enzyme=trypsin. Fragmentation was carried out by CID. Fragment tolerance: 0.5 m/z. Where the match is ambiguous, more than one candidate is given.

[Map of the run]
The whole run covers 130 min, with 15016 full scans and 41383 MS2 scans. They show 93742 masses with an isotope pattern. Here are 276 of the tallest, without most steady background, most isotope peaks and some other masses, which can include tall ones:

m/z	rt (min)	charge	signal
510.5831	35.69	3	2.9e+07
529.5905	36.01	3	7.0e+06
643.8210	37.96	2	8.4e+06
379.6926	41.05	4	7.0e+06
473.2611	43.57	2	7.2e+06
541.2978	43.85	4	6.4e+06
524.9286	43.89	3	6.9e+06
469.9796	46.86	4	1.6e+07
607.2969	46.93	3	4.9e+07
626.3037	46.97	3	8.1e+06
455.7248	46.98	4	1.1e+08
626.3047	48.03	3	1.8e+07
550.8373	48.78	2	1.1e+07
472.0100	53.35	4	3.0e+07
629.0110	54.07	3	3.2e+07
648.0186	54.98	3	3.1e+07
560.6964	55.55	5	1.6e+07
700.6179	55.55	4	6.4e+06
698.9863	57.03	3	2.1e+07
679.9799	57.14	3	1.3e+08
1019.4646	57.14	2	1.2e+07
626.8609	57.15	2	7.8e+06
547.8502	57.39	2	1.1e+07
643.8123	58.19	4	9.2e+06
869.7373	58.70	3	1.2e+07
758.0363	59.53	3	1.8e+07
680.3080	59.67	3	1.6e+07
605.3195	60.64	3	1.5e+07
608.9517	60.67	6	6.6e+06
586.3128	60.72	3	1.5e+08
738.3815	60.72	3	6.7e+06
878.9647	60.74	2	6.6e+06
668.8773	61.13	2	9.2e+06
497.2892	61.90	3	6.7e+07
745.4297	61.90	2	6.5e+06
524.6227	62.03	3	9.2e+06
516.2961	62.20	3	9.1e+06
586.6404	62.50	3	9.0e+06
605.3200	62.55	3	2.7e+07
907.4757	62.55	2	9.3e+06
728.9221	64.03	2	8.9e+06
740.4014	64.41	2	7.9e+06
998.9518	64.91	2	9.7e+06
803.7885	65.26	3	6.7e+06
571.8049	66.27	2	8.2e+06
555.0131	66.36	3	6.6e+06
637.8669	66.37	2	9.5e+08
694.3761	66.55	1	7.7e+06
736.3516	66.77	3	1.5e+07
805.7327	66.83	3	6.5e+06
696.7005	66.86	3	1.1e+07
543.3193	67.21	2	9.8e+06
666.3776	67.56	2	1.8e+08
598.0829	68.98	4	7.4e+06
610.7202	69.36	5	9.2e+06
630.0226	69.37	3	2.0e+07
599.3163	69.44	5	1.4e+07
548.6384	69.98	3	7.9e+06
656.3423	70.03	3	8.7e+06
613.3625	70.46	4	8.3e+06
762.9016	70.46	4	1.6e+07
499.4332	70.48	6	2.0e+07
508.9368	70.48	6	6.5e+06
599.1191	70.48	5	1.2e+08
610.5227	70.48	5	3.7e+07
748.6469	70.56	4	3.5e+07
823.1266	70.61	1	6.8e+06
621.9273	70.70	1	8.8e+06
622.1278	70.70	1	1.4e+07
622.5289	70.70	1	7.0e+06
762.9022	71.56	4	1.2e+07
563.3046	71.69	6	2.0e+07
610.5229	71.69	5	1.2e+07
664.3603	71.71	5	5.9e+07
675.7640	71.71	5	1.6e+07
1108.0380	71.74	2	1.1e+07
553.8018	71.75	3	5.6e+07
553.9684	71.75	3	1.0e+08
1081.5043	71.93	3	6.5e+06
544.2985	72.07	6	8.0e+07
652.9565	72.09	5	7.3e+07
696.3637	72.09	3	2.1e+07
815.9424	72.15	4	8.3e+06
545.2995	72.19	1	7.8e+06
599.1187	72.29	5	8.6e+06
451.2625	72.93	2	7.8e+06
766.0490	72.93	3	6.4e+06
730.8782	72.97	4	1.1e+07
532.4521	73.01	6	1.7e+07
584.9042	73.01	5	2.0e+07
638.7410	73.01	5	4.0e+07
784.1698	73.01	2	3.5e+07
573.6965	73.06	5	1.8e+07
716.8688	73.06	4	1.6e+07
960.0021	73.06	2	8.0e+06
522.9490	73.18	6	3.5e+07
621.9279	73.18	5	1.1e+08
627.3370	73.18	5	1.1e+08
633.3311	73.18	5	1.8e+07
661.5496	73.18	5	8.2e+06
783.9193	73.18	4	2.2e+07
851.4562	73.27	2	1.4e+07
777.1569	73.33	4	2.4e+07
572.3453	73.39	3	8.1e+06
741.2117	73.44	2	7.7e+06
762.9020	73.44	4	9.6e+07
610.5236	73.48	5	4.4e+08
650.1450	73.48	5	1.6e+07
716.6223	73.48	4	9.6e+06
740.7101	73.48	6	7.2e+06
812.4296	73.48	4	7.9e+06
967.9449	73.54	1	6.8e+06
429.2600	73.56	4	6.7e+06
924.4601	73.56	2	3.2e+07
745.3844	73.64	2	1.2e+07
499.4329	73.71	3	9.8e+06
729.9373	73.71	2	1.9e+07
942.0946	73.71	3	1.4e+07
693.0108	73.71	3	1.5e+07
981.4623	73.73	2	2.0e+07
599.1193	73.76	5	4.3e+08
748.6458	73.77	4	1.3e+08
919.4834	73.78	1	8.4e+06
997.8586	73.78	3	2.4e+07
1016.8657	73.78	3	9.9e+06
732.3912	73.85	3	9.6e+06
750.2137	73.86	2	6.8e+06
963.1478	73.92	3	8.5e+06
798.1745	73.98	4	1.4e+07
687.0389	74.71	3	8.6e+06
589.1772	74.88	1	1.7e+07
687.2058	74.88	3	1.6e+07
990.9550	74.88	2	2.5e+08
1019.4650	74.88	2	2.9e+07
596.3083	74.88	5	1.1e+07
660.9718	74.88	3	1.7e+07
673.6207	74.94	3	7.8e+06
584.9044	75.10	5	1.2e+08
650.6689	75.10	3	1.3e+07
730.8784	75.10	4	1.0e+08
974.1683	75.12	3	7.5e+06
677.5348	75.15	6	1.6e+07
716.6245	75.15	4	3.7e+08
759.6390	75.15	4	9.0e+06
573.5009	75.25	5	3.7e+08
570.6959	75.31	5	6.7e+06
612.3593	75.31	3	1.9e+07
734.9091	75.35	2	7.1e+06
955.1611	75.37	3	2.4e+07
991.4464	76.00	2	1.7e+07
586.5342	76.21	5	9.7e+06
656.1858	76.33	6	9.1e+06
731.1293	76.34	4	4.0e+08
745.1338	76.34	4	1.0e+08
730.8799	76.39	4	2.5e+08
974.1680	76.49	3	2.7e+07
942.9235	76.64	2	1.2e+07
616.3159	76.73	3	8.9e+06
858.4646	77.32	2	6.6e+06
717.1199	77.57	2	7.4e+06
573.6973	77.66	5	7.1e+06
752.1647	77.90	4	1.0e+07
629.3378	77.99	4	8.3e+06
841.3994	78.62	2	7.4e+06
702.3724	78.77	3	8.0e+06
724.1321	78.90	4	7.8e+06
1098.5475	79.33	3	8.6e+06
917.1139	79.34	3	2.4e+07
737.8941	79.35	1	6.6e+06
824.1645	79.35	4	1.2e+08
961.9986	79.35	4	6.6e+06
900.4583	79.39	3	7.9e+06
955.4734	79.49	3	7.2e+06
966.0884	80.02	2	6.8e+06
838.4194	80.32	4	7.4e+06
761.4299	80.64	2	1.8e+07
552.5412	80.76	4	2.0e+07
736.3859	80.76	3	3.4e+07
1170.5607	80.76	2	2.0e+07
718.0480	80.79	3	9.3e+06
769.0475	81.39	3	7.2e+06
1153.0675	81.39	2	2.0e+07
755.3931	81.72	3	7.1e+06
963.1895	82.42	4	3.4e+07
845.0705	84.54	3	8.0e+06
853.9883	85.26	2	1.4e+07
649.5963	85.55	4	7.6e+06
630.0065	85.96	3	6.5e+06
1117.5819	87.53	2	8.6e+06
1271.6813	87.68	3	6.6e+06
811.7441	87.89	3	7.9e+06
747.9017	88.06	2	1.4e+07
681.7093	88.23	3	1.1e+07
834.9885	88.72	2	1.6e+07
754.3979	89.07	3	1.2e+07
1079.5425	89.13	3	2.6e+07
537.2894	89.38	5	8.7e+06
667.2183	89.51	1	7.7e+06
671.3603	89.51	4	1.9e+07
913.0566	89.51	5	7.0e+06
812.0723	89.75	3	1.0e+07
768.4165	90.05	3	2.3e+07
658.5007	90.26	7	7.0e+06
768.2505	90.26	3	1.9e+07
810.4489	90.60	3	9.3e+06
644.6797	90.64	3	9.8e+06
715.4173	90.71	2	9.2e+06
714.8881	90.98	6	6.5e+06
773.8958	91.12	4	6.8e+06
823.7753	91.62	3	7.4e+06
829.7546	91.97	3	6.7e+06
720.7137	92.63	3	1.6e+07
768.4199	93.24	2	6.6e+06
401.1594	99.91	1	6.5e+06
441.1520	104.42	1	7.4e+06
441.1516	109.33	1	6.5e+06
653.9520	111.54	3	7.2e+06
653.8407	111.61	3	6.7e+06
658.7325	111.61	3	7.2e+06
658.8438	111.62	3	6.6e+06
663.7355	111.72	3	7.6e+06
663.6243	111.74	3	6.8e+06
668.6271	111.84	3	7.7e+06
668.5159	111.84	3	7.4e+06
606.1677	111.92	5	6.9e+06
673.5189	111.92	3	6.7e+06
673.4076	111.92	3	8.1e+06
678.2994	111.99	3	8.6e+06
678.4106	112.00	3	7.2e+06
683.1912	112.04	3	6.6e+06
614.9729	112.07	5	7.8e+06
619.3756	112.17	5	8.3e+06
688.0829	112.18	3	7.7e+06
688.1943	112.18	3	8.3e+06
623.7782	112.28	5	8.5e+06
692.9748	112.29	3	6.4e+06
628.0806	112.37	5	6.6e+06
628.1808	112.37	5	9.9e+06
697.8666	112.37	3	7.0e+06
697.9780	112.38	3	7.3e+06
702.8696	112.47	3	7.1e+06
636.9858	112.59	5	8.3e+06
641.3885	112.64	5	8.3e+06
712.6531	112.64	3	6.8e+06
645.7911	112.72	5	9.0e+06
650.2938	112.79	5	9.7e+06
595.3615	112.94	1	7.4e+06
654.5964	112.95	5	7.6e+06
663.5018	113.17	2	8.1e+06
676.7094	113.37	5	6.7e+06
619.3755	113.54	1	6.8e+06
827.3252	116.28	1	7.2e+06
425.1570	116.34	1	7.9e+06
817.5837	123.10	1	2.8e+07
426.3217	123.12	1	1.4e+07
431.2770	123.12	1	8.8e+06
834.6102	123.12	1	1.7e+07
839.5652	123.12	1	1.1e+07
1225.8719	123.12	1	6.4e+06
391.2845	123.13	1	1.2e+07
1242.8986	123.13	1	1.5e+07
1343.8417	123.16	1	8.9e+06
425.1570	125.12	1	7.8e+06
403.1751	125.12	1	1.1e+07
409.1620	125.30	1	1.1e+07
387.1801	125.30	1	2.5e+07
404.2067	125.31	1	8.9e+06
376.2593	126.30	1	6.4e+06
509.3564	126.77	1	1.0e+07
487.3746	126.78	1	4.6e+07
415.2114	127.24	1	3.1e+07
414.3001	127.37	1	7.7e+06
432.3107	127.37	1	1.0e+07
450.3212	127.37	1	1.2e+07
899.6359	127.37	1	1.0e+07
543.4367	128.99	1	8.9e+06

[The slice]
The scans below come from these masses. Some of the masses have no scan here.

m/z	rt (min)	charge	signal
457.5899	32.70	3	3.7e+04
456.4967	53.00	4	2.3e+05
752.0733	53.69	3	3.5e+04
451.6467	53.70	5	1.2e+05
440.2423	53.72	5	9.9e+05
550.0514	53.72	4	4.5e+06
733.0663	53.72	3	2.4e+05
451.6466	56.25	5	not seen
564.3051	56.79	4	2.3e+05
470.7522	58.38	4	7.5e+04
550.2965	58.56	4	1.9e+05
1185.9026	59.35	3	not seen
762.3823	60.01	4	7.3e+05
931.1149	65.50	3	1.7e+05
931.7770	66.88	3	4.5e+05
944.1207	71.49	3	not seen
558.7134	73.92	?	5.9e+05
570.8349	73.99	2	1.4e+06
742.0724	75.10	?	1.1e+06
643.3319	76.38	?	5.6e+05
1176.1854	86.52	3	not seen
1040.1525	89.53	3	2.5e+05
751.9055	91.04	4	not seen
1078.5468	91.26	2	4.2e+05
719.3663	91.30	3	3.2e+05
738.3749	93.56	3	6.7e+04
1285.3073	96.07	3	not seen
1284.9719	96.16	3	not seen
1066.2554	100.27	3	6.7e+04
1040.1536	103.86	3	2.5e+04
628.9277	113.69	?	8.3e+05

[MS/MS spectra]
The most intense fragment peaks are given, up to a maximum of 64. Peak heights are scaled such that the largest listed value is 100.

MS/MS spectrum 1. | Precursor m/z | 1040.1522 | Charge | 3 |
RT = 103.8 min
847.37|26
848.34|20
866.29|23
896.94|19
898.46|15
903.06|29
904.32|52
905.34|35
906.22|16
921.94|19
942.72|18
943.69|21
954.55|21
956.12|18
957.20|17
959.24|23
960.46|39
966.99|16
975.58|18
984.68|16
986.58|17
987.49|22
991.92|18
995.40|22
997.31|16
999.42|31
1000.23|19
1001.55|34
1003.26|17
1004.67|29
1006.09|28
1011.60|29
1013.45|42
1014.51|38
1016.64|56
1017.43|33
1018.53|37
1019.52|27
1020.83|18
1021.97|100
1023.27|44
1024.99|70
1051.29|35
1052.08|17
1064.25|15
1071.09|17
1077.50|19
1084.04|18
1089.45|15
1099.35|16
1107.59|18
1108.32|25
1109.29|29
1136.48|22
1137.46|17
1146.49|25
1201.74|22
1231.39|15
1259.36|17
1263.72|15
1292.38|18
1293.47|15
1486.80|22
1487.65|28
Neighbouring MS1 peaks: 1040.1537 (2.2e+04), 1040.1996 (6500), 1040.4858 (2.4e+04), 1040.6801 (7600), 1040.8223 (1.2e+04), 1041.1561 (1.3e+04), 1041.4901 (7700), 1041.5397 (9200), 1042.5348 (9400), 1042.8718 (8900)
Peaks accounted for:
904.32 y8+
1146.49 y10+
960.46 y17++
1024.99 y18++
1263.72 y22++
1051.29 b18++
1136.48 b20++
1486.80 b26++
847.37 y7+ or y15++
905.34 y8+ isotope
Plausible peptides:
1. SRYGESYLDQILN[Deamidated]GMDEELGSLEELEK: very low, 35%

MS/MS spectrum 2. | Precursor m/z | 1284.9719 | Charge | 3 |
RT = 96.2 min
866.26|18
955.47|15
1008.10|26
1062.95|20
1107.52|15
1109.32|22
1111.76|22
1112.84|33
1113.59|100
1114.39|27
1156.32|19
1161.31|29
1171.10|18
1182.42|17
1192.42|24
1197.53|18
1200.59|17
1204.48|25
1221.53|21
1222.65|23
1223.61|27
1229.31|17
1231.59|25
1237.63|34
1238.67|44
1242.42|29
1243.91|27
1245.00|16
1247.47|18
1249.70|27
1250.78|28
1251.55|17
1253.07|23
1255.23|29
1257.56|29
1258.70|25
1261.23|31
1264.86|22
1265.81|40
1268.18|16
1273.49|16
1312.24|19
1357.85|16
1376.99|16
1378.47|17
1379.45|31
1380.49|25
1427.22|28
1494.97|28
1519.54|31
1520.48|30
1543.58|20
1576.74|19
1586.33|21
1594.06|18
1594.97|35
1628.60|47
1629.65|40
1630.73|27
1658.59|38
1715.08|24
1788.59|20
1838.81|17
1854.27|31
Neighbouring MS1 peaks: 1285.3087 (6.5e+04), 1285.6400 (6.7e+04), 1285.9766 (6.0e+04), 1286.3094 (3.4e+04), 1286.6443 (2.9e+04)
Peaks accounted for:
1107.52 y9+
1221.53 y10+
1379.45 y12+
1008.10 y18++
1112.84 y20++
1312.24 y23++
1376.99 y24++
1519.54 y26++
1628.60 b13+
1838.81 b15+
955.47 b16++
1062.95 b18++
1156.32 b20++
1237.63 b21++
1265.81 b22++
1658.59 b29++
1715.08 b30++
1788.59 b31++
1854.27 b32++
1380.49 y12+ isotope
1629.65 b13+ isotope
Plausible peptides:
1. DLEDETLWVEERLPLAQSADYGTNLQTVQLFMK: high, 99%

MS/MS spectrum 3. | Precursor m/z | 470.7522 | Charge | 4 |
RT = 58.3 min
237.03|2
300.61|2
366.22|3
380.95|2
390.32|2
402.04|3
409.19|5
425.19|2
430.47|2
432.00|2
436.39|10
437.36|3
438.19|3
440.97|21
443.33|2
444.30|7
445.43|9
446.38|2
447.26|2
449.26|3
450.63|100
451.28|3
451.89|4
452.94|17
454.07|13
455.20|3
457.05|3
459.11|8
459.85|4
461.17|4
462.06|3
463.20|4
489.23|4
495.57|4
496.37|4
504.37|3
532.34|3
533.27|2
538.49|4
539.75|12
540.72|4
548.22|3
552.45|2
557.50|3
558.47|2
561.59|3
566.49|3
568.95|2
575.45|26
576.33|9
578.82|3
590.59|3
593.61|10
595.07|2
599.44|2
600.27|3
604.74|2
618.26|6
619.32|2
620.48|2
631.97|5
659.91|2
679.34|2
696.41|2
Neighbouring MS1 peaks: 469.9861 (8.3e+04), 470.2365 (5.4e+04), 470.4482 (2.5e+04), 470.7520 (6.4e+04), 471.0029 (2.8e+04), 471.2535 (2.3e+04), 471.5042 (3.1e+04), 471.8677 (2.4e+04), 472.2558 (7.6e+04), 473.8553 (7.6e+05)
Peaks accounted for:
489.23 y4+
618.26 y5+
539.75 b9++
575.45 b10++
619.32 y5+ isotope
Plausible peptides:
1. [Carbamidomethyl]-HEGLERDLAALEDKVK: low, 55%
2. H[Carbamidomethyl]EGLERDLAALEDKVK: very low, 10%

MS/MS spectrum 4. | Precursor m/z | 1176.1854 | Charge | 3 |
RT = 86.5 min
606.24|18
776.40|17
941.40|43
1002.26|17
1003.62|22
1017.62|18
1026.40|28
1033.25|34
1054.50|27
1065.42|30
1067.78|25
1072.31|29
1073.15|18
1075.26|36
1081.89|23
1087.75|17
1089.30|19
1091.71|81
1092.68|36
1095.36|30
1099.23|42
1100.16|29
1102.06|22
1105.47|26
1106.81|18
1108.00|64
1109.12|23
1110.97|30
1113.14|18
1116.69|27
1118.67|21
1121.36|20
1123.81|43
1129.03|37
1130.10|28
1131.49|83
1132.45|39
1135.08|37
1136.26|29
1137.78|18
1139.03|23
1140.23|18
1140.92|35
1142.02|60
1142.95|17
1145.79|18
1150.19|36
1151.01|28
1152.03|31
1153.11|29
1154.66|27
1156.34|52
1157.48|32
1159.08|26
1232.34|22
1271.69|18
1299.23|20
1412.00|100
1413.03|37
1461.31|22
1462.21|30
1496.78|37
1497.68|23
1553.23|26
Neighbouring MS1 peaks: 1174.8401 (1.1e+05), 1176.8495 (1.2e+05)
Peaks accounted for:
776.40 y13++
1075.26 y18++
1110.97 y19++
1232.34 y21++
1412.00 y24++
1461.31 y25++
1095.36 y28+++
606.24 b5+
1081.89 b19++
1105.47 y9-NH3+
1496.78 y26++ or b26++
Plausible peptides:
1. [Carbamidomethyl]-ADYQAVDDEIEANIEEIDANEEDIDDGFRR: very low, 35%

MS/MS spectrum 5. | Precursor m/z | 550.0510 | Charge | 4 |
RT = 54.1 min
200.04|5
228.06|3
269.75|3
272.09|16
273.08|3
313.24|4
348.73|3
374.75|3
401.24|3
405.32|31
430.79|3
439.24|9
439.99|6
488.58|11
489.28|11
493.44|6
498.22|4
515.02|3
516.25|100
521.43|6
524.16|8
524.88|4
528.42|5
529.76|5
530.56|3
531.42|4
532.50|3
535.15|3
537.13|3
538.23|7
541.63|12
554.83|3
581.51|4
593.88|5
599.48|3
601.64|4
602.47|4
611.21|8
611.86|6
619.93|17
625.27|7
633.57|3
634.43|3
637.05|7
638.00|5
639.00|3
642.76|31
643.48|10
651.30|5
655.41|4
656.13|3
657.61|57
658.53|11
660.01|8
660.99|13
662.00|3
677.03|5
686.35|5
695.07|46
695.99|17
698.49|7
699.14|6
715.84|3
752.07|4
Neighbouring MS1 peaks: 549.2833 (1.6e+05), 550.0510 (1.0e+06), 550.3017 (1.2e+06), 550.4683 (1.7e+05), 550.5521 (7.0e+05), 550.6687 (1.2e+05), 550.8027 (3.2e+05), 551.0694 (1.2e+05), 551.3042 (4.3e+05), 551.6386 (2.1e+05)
Peaks accounted for:
272.09 y2+
401.24 y3+
538.23 y4+
625.27 y5+
405.32 y7++
660.99 y12++
619.93 y16+++
657.61 y17+++
228.06 b2+
439.24 b7++
488.58 b8++
695.07 b12++
642.76 b17+++
200.04 a2+
611.21 b5+ or y11++
Plausible peptides:
1. NLLNRHEVILADIASHEPR: high, 99%

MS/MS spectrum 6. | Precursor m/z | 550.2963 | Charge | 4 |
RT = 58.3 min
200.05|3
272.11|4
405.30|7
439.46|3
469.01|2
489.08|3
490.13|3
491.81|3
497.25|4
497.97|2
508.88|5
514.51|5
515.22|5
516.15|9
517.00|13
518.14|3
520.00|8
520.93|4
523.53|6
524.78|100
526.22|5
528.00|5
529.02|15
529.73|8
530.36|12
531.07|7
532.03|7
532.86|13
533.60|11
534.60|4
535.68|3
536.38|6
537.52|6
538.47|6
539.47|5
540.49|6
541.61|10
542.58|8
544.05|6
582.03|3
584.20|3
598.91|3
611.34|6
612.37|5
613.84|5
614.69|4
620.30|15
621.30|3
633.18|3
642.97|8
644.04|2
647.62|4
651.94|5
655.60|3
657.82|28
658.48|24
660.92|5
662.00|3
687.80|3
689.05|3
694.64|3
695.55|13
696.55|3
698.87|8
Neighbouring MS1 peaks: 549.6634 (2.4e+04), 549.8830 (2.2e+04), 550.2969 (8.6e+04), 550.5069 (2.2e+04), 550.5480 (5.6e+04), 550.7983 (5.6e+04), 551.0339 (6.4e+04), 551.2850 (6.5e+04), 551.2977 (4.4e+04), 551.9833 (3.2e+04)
Peaks accounted for:
272.11 y2+
529.73 y14+++
695.55 b12++
Plausible peptides:
1. N[Deamidated]LLNRHEVILADIASHEPR: low, 50%
2. NLLN[Deamidated]RHEVILADIASHEPR: low, 40%

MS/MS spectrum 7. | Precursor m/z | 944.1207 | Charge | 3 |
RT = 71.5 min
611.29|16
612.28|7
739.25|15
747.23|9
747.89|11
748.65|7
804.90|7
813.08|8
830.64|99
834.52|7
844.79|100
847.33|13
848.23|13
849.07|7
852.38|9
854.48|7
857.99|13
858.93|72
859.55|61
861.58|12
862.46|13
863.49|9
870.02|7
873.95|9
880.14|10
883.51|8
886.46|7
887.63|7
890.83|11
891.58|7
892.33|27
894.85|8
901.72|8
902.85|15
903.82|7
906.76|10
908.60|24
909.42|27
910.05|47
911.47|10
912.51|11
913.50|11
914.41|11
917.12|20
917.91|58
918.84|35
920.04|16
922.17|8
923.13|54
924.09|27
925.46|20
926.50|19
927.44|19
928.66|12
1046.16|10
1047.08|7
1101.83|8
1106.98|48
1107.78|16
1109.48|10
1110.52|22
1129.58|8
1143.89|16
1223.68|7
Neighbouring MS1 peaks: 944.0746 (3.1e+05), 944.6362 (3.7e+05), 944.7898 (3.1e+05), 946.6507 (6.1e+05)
Peaks accounted for:
611.29 y4+
739.25 y5+
747.23 y12++
909.42 b8+
925.46 b17++
1046.16 b19++
834.52 y6-H2O+
1109.48 y8+ or b10+
612.28 y4+ isotope
Plausible peptides:
1. GAFNFDKETVINPETGEQIQSWYR as its M+1 isotope: very low, 25%
2. GAFNFDKETVINPETGEQ[Deamidated]IQSWYR: very low, 15%

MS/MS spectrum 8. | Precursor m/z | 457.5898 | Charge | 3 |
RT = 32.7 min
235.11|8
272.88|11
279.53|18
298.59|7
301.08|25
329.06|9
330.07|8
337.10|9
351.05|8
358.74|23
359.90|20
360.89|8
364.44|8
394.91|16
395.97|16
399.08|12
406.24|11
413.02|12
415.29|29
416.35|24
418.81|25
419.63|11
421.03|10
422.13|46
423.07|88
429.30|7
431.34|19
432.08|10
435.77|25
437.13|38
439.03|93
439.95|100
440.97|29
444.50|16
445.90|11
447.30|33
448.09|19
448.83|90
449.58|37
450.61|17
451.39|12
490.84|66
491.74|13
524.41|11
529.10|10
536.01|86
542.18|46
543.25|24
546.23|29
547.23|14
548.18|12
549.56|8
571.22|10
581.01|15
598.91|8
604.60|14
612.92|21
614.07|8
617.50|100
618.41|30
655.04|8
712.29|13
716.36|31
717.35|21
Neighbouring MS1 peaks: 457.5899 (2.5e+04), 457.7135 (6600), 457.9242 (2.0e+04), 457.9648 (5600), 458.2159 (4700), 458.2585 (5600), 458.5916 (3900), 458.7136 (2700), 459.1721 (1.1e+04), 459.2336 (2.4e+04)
Peaks accounted for:
432.08 y3+
546.23 y4+
716.36 y6+
358.74 y6++
536.01 y10++
617.50 y11++
301.08 b2+
429.30 b4+
542.18 b5+
712.29 b7+
612.92 b11++
Plausible peptides:
1. HYGALIGLNREK: high, 99%

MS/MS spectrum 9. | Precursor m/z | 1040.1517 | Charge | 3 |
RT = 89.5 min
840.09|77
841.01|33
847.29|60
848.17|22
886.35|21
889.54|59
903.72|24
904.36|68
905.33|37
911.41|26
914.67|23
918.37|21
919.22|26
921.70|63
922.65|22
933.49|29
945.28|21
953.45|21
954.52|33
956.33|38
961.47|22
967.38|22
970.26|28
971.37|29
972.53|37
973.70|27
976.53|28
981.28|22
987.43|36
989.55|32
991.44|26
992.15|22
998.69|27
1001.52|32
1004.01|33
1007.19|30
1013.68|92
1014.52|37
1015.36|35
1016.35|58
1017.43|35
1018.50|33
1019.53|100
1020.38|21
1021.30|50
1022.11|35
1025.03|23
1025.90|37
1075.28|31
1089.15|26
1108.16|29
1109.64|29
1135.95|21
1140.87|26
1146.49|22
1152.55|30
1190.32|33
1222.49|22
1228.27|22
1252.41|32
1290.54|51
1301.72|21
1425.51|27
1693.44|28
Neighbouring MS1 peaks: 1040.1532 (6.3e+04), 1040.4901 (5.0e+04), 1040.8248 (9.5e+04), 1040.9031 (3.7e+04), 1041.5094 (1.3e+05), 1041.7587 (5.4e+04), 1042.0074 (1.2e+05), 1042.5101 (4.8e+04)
Peaks accounted for:
904.36 y8+
1146.49 y10+
903.72 y16++
956.33 b8+
1425.51 b12+
1108.16 b19++
886.35 y8-H2O+
847.29 y7+ or y15++
905.33 y8+ isotope
Plausible peptides:
1. SRYGESYLDQILN[Deamidated]GMDEELGSLEELEK: fairly high, 85%

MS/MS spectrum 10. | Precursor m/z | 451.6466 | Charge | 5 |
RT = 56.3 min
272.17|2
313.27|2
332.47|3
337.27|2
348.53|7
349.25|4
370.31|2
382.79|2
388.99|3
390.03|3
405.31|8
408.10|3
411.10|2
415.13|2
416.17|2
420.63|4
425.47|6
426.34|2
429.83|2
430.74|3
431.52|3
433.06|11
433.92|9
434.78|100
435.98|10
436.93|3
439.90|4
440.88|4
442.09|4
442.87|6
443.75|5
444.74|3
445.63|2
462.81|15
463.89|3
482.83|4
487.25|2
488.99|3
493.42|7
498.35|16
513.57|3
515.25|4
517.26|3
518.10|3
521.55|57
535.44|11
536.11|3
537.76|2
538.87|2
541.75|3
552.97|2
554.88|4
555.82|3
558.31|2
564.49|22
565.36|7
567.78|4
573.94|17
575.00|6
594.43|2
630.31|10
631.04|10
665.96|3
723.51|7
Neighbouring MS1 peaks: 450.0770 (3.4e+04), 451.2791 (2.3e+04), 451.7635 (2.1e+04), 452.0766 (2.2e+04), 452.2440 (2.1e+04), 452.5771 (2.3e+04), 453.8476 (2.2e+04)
Peaks accounted for:
405.31 y7++
462.81 y8++
498.35 y9++
573.94 b9++
630.31 b10++
Plausible peptides:
1. [Carbamidomethyl]-NLLNRHEVILADIASHEPR: low, 55%
2. NLLNRH[Carbamidomethyl]EVILADIASHEPR: very low, 10%

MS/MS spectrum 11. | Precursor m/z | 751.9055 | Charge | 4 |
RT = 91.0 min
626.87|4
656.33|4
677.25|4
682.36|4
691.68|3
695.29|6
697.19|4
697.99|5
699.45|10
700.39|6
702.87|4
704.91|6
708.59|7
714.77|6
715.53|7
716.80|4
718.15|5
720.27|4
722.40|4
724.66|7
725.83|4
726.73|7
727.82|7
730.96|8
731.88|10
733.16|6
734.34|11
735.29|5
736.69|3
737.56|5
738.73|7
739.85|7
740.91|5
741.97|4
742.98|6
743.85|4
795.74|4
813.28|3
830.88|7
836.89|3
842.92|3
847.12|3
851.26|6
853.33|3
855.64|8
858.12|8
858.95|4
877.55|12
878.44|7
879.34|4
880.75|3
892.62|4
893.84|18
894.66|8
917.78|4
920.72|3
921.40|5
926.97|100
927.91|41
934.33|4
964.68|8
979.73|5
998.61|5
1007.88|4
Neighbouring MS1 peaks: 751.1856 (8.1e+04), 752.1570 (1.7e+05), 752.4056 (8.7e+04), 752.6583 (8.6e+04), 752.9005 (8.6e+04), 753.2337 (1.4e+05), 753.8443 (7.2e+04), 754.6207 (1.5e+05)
Peaks accounted for:
731.88 y12++
877.55 y14++
855.64 y21+++
893.84 y22+++
926.97 y23+++
656.33 b6+
Plausible peptides:
1. LLVDSQLLQQLYQDSDDLKTWINKK: fairly high, 90%

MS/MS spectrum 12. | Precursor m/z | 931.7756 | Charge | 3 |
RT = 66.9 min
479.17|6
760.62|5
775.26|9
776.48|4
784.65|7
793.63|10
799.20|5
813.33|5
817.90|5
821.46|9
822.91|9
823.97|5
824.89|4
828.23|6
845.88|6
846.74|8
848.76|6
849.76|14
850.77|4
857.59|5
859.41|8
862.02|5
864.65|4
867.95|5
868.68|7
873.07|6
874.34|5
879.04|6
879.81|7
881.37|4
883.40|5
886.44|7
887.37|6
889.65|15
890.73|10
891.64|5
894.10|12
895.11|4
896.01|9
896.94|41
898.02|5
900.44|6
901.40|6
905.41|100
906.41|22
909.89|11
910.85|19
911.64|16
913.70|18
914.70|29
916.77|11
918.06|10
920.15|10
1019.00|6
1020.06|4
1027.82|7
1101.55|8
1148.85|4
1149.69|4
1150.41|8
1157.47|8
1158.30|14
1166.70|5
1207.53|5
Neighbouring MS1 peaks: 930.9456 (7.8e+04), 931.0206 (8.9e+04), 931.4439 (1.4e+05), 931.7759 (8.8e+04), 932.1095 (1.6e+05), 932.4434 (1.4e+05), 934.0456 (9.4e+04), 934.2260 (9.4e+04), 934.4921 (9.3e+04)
Peaks accounted for:
479.17 y4+
1158.30 y10+
793.63 y14++
914.70 y17++
894.10 b9+
1150.41 b12+
1207.53 b13+
817.90 b17++
889.65 b19++
1157.47 b23++
905.41 y17-H2O++
895.11 b9+ isotope
Plausible peptides:
1. HTGPGILSMANAGPNTN[Deamidated]GSQFFIC[Carbamidomethyl]TAK as its M+1 isotope: fairly high, 90%

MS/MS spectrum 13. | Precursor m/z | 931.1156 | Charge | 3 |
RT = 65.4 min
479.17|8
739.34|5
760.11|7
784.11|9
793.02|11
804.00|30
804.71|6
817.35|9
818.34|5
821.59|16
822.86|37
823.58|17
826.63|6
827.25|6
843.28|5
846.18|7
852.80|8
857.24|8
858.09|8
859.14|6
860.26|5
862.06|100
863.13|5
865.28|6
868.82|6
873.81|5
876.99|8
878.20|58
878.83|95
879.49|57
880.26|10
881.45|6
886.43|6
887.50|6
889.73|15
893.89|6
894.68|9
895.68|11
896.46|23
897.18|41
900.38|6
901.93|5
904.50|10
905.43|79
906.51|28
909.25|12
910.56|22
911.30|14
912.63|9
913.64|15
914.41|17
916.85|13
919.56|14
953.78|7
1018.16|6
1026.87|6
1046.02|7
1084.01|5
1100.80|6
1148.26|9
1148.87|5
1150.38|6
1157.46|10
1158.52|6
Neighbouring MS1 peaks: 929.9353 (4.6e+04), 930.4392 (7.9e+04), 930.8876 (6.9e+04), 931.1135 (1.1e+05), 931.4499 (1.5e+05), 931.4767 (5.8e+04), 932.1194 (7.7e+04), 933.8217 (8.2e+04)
Peaks accounted for:
479.17 y4+
739.34 y6+
886.43 y7+
793.02 y14++
821.59 y15++
857.24 y16++
914.41 y17++
817.35 b17++
889.73 b19++
1157.46 b23++
784.11 y14-H2O++
1148.26 b23-H2O++
Plausible peptides:
1. HTGPGILSMANAGPNTNGSQFFIC[Carbamidomethyl]TAK: high, 99%

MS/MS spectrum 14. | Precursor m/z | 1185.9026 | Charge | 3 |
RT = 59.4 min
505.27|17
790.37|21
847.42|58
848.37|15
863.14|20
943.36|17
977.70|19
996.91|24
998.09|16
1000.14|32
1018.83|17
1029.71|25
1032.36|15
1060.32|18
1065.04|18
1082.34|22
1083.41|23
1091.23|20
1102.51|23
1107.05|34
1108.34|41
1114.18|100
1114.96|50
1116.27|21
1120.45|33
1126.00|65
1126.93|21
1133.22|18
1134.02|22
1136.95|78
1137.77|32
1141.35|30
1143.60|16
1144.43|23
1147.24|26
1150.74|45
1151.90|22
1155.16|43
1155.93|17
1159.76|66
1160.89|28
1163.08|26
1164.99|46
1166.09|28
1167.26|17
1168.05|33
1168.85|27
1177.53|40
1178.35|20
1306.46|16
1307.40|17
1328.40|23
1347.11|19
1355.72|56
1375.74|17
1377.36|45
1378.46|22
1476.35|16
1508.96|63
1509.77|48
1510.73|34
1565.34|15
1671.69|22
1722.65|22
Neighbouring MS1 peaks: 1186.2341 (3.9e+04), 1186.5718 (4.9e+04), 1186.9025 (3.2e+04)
Peaks accounted for:
505.27 y5+
790.37 y8+
847.42 y9+
1120.45 y12+
1177.53 y13+
1306.46 y14+
1377.36 y15+
1722.65 y18+
943.36 y19++
1000.14 y20++
1508.96 y29++
1565.34 y30++
1126.00 b20++
1102.51 y12-H2O+
1114.18 y32+++ or y22++
848.37 y9+ isotope
1178.35 y13+ isotope
1378.46 y15+ isotope
Plausible peptides:
1. SEPLLPHQPSLETQLYC[Carbamidomethyl]GQAEGGSEGPSTSGTLK: fairly high, 90%

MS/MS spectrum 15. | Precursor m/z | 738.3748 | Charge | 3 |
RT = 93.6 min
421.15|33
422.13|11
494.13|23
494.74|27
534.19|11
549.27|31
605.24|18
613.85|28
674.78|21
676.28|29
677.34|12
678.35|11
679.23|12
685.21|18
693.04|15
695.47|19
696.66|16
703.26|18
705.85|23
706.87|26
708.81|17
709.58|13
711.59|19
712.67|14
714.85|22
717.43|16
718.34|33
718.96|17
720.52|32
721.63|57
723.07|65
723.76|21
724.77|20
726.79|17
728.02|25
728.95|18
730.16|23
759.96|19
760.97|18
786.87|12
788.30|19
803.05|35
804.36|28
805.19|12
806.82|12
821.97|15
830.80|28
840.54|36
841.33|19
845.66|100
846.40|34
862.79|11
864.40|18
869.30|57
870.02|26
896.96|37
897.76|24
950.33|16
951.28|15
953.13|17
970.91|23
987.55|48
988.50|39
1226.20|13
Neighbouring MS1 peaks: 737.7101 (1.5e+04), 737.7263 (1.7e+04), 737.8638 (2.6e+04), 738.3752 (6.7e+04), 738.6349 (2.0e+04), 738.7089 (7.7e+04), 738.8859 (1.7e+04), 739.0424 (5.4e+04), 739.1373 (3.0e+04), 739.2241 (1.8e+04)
Peaks accounted for:
421.15 y3+
534.19 y4+
605.24 y5+
676.28 y6+
987.55 y9+
494.13 y9++
705.85 y12++
803.05 b7+
950.33 b8+
549.27 b9++
613.85 b10++
840.54 b15++
896.96 b16++
422.13 y3+ isotope
677.34 y6+ isotope
Plausible peptides:
1. [Carbamidomethyl]-C[Carbamidomethyl]VEQTGAFFEPTLAALFVR: very low, 25%
2. C[Carbamidomethyl]VE[Carbamidomethyl]QTGAFFEPTLAALFVR: very low, 5%

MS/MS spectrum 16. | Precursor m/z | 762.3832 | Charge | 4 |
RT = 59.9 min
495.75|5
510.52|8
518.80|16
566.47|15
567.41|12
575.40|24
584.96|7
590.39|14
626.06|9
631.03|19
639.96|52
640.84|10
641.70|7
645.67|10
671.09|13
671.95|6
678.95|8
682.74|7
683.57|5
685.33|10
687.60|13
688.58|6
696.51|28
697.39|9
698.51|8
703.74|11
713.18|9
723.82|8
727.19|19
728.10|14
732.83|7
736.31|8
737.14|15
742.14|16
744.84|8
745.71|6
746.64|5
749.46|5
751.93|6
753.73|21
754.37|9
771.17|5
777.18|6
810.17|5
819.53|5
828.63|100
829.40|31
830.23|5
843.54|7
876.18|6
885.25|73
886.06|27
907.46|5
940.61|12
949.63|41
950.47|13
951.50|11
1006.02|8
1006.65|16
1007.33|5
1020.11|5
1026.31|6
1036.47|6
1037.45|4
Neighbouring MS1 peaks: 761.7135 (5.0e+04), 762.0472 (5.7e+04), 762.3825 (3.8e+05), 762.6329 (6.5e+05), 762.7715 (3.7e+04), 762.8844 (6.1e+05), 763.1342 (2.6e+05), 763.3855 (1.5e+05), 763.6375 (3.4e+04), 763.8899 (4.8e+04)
Peaks accounted for:
828.63 y15++
885.25 y16++
949.63 y17++
1006.02 y18++
1036.47 b10+
518.80 b10++
575.40 b11++
639.96 b12++
696.51 b13++
753.73 b14++
1037.45 b10+ isotope
Plausible peptides:
1. QGSLHVGDEILEIN[Deamidated]GTNVTNHSVDQLQK: medium, 75%
2. QGSLHVGDEILEINGTN[Deamidated]VTNHSVDQLQK: very low, 10%

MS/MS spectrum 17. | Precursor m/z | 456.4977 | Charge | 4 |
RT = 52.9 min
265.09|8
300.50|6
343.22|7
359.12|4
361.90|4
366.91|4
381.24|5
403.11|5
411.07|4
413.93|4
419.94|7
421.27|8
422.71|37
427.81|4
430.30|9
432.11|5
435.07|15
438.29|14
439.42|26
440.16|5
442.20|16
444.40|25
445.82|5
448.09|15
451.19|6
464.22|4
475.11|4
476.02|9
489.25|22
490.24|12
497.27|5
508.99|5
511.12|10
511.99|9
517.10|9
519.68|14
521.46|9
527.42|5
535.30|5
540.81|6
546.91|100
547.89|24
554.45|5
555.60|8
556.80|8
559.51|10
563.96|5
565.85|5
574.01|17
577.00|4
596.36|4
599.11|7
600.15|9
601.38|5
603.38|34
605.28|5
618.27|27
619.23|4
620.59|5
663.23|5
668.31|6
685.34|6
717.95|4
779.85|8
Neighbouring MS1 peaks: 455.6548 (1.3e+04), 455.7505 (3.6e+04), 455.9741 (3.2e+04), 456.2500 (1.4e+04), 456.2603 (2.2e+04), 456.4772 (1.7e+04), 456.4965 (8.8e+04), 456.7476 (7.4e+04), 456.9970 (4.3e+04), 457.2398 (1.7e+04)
Peaks accounted for:
489.25 y4+
618.27 y5+
476.02 b8++
511.12 b9++
546.91 b10++
603.38 b11++
619.23 y5+ isotope
Plausible peptides:
1. HEGLERDLAALEDKVK: high, 98%

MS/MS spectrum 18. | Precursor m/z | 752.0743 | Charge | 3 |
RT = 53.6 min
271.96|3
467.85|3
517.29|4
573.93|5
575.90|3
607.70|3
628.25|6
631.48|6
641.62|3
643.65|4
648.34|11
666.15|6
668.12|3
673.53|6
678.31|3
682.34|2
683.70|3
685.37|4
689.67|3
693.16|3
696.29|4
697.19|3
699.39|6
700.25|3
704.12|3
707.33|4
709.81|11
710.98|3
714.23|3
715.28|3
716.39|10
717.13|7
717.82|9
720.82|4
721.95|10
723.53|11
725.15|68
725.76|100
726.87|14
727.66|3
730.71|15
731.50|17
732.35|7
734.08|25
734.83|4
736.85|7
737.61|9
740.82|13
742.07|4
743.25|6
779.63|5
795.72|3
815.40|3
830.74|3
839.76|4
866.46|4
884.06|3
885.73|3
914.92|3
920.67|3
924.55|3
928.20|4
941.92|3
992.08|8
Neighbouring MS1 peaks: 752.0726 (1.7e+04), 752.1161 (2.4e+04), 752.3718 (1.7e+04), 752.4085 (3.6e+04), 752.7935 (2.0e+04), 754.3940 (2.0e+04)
Peaks accounted for:
696.29 y6+
924.55 y8+
725.76 y13++
723.53 b12++
992.08 b17++
678.31 y6-H2O+
716.39 y13-H2O++
Plausible peptides:
1. [Carbamidomethyl]-NLLNRHEVILADIASHEPR: very low, 35%
2. NLLNRH[Carbamidomethyl]EVILADIASHEPR: very low, 15%

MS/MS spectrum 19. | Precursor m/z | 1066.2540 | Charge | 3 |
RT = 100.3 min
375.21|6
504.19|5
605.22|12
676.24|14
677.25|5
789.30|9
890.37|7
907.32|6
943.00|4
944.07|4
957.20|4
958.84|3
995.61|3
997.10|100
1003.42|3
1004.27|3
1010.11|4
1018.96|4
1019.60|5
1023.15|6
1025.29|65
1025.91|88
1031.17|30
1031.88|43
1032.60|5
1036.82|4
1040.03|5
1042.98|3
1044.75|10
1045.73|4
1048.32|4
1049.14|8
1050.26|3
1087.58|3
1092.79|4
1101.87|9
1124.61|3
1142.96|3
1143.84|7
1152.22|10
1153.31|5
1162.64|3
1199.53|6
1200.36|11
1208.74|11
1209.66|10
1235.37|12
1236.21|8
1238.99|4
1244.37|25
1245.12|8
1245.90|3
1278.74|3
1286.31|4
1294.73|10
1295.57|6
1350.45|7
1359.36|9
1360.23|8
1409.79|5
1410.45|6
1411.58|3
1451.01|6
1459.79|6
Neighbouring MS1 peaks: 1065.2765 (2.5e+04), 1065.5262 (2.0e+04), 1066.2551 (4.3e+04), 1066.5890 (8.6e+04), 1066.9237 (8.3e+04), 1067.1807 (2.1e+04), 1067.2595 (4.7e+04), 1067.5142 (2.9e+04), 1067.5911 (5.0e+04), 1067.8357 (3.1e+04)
Peaks accounted for:
997.10 y21++
1244.37 y27++
1019.60 b10+
943.00 b21++
1124.61 y10-H2O+
1294.73 y12-H2O+
1200.36 y26-H2O++
1295.57 y12-H2O+ isotope
Plausible peptides:
1. SRPLVRAPAAALASAPGLGGAAVPSFWPPNAAR: low, 45%

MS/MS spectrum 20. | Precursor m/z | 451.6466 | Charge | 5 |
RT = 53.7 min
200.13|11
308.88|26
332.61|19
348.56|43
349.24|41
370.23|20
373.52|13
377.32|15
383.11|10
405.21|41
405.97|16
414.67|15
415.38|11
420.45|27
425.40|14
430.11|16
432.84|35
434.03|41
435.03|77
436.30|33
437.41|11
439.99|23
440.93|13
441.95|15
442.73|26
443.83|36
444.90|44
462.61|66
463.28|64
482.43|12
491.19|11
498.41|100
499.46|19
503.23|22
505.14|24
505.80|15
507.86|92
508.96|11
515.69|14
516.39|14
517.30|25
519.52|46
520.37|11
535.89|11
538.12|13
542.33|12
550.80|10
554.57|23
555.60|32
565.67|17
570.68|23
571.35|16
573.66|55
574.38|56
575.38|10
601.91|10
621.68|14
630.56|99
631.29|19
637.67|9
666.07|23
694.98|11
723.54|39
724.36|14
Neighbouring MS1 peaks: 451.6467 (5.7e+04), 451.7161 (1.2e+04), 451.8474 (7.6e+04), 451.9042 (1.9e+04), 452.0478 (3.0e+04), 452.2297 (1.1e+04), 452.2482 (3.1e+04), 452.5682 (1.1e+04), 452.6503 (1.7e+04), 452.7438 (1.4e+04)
Peaks accounted for:
498.41 y9++
517.30 b8++
630.56 b10++
666.07 b11++
723.54 b12++
370.23 a3+ or y10+++
Plausible peptides:
1. [Carbamidomethyl]-NLLNRHEVILADIASHEPR: very low, 20%
2. NLLNRH[Carbamidomethyl]EVILADIASHEPR: very low, 10%

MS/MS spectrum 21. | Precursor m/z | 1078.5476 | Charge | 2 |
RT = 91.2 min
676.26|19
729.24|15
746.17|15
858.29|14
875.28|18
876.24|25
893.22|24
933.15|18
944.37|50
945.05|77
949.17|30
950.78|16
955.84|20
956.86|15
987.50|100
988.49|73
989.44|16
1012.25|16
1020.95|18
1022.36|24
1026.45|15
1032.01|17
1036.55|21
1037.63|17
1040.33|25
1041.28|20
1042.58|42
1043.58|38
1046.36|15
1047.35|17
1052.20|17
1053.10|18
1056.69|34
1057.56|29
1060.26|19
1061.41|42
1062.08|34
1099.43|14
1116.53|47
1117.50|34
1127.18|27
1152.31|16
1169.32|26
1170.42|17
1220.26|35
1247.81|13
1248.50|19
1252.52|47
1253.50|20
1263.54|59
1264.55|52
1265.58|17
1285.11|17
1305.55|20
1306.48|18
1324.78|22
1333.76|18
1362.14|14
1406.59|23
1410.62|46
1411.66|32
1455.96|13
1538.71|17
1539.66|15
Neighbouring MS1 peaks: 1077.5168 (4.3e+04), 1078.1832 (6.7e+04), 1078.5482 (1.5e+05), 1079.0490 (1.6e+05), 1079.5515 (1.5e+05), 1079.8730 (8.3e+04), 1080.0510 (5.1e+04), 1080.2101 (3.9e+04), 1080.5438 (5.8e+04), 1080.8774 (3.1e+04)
Peaks accounted for:
676.26 y6+
987.50 y9+
1116.53 y10+
1263.54 y11+
1410.62 y12+
1538.71 y14+
746.17 b7+
893.22 b8+
1040.33 b9+
1169.32 b10+
729.24 b7-NH3+
875.28 b8-H2O+
876.24 b8-NH3+
1022.36 b9-H2O+
1152.31 b10-NH3+
1248.50 b11-H2O+
988.49 y9+ isotope
1041.28 b9+ isotope
1117.50 y10+ isotope
1170.42 b10+ isotope
1264.55 y11+ isotope
1411.66 y12+ isotope
1539.66 y14+ isotope
Plausible peptides:
1. C[Carbamidomethyl]VEQTGAFFEPTLAALFVR: fairly high, 90%

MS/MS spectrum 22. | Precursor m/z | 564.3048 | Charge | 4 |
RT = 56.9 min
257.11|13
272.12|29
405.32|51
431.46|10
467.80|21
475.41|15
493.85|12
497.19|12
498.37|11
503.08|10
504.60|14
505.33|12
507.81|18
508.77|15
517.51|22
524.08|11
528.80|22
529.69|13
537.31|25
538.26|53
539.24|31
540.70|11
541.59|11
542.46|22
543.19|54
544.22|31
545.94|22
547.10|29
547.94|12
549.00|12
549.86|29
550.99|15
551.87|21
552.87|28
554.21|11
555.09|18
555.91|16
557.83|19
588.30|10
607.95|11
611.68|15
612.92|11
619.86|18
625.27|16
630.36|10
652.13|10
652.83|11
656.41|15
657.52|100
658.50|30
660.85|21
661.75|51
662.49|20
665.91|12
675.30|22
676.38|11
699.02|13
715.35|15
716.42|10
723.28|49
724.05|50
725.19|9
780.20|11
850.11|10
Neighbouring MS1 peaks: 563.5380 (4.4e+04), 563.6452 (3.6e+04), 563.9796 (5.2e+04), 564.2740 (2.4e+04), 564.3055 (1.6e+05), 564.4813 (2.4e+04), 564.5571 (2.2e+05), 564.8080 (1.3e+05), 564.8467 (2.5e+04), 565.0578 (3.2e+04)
Peaks accounted for:
272.12 y2+
538.26 y4+
625.27 y5+
405.32 y7++
555.09 y10++
611.68 y11++
660.85 y12++
467.80 b7++
517.51 b8++
630.36 b10++
665.91 b11++
723.28 b12++
780.20 b13++
661.75 b17+++
Plausible peptides:
1. [Carbamidomethyl]-NLLNRHEVILADIASHEPR: very low, 35%
2. NLLNRH[Carbamidomethyl]EVILADIASHEPR: very low, 20%

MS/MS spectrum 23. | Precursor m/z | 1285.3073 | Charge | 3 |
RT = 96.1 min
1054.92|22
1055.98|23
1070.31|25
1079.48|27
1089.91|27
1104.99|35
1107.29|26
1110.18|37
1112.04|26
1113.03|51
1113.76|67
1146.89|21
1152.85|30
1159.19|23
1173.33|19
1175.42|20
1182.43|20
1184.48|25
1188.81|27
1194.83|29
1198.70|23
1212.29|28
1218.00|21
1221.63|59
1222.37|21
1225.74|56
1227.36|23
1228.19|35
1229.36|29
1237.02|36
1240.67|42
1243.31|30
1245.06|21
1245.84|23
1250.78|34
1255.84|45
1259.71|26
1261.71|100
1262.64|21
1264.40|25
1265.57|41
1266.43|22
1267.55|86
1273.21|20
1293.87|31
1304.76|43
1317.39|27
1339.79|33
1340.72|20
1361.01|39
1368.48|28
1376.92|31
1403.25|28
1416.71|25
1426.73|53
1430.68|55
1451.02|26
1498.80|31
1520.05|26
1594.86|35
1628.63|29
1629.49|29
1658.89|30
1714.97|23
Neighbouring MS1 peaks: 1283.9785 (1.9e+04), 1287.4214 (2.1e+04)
Peaks accounted for:
1221.63 y10+
1113.03 y20++
1376.92 y24++
1426.73 y25++
1628.63 b13+
1430.68 b25++
1714.97 b30++
1629.49 b13+ isotope
Plausible peptides:
1. DLEDETLWVEERLPLAQSADYGTNLQTVQLFMK as its M+1 isotope: very low, 25%
2. DLEDETLWVEERLPLAQ[Deamidated]SADYGTNLQTVQLFMK: very low, 10%

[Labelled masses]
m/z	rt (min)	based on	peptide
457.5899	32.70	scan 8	HYGALIGLNREK
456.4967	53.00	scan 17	HEGLERDLAALEDKVK
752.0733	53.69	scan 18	[Carbamidomethyl]-NLLNRHEVILADIASHEPR (only a guess)
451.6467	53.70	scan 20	[Carbamidomethyl]-NLLNRHEVILADIASHEPR (only a guess)
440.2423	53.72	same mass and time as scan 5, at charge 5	NLLNRHEVILADIASHEPR
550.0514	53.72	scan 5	NLLNRHEVILADIASHEPR
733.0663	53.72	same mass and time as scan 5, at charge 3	NLLNRHEVILADIASHEPR
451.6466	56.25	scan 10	[Carbamidomethyl]-NLLNRHEVILADIASHEPR (uncertain)
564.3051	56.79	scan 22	[Carbamidomethyl]-NLLNRHEVILADIASHEPR (only a guess)
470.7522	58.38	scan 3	[Carbamidomethyl]-HEGLERDLAALEDKVK (uncertain)
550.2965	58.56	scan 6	N[Deamidated]LLNRHEVILADIASHEPR (site uncertain)
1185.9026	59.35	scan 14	SEPLLPHQPSLETQLYC[Carbamidomethyl]GQAEGGSEGPSTSGTLK
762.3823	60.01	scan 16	QGSLHVGDEILEIN[Deamidated]GTNVTNHSVDQLQK (uncertain)
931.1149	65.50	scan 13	HTGPGILSMANAGPNTNGSQFFIC[Carbamidomethyl]TAK
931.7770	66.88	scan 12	HTGPGILSMANAGPNTN[Deamidated]GSQFFIC[Carbamidomethyl]TAK as its M+1 isotope
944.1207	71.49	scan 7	GAFNFDKETVINPETGEQIQSWYR as its M+1 isotope (only a guess)
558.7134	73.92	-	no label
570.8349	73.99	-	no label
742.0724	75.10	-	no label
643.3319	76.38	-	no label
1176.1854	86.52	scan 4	[Carbamidomethyl]-ADYQAVDDEIEANIEEIDANEEDIDDGFRR (only a guess)
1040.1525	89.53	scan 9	SRYGESYLDQILN[Deamidated]GMDEELGSLEELEK
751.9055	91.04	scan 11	LLVDSQLLQQLYQDSDDLKTWINKK
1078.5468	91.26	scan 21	C[Carbamidomethyl]VEQTGAFFEPTLAALFVR
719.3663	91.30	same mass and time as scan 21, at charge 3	C[Carbamidomethyl]VEQTGAFFEPTLAALFVR
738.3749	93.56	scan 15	[Carbamidomethyl]-C[Carbamidomethyl]VEQTGAFFEPTLAALFVR (only a guess)
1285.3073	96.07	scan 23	DLEDETLWVEERLPLAQSADYGTNLQTVQLFMK as its M+1 isotope (only a guess)
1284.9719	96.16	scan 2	DLEDETLWVEERLPLAQSADYGTNLQTVQLFMK
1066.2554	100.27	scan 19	SRPLVRAPAAALASAPGLGGAAVPSFWPPNAAR (only a guess)
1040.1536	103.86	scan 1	SRYGESYLDQILN[Deamidated]GMDEELGSLEELEK (only a guess)
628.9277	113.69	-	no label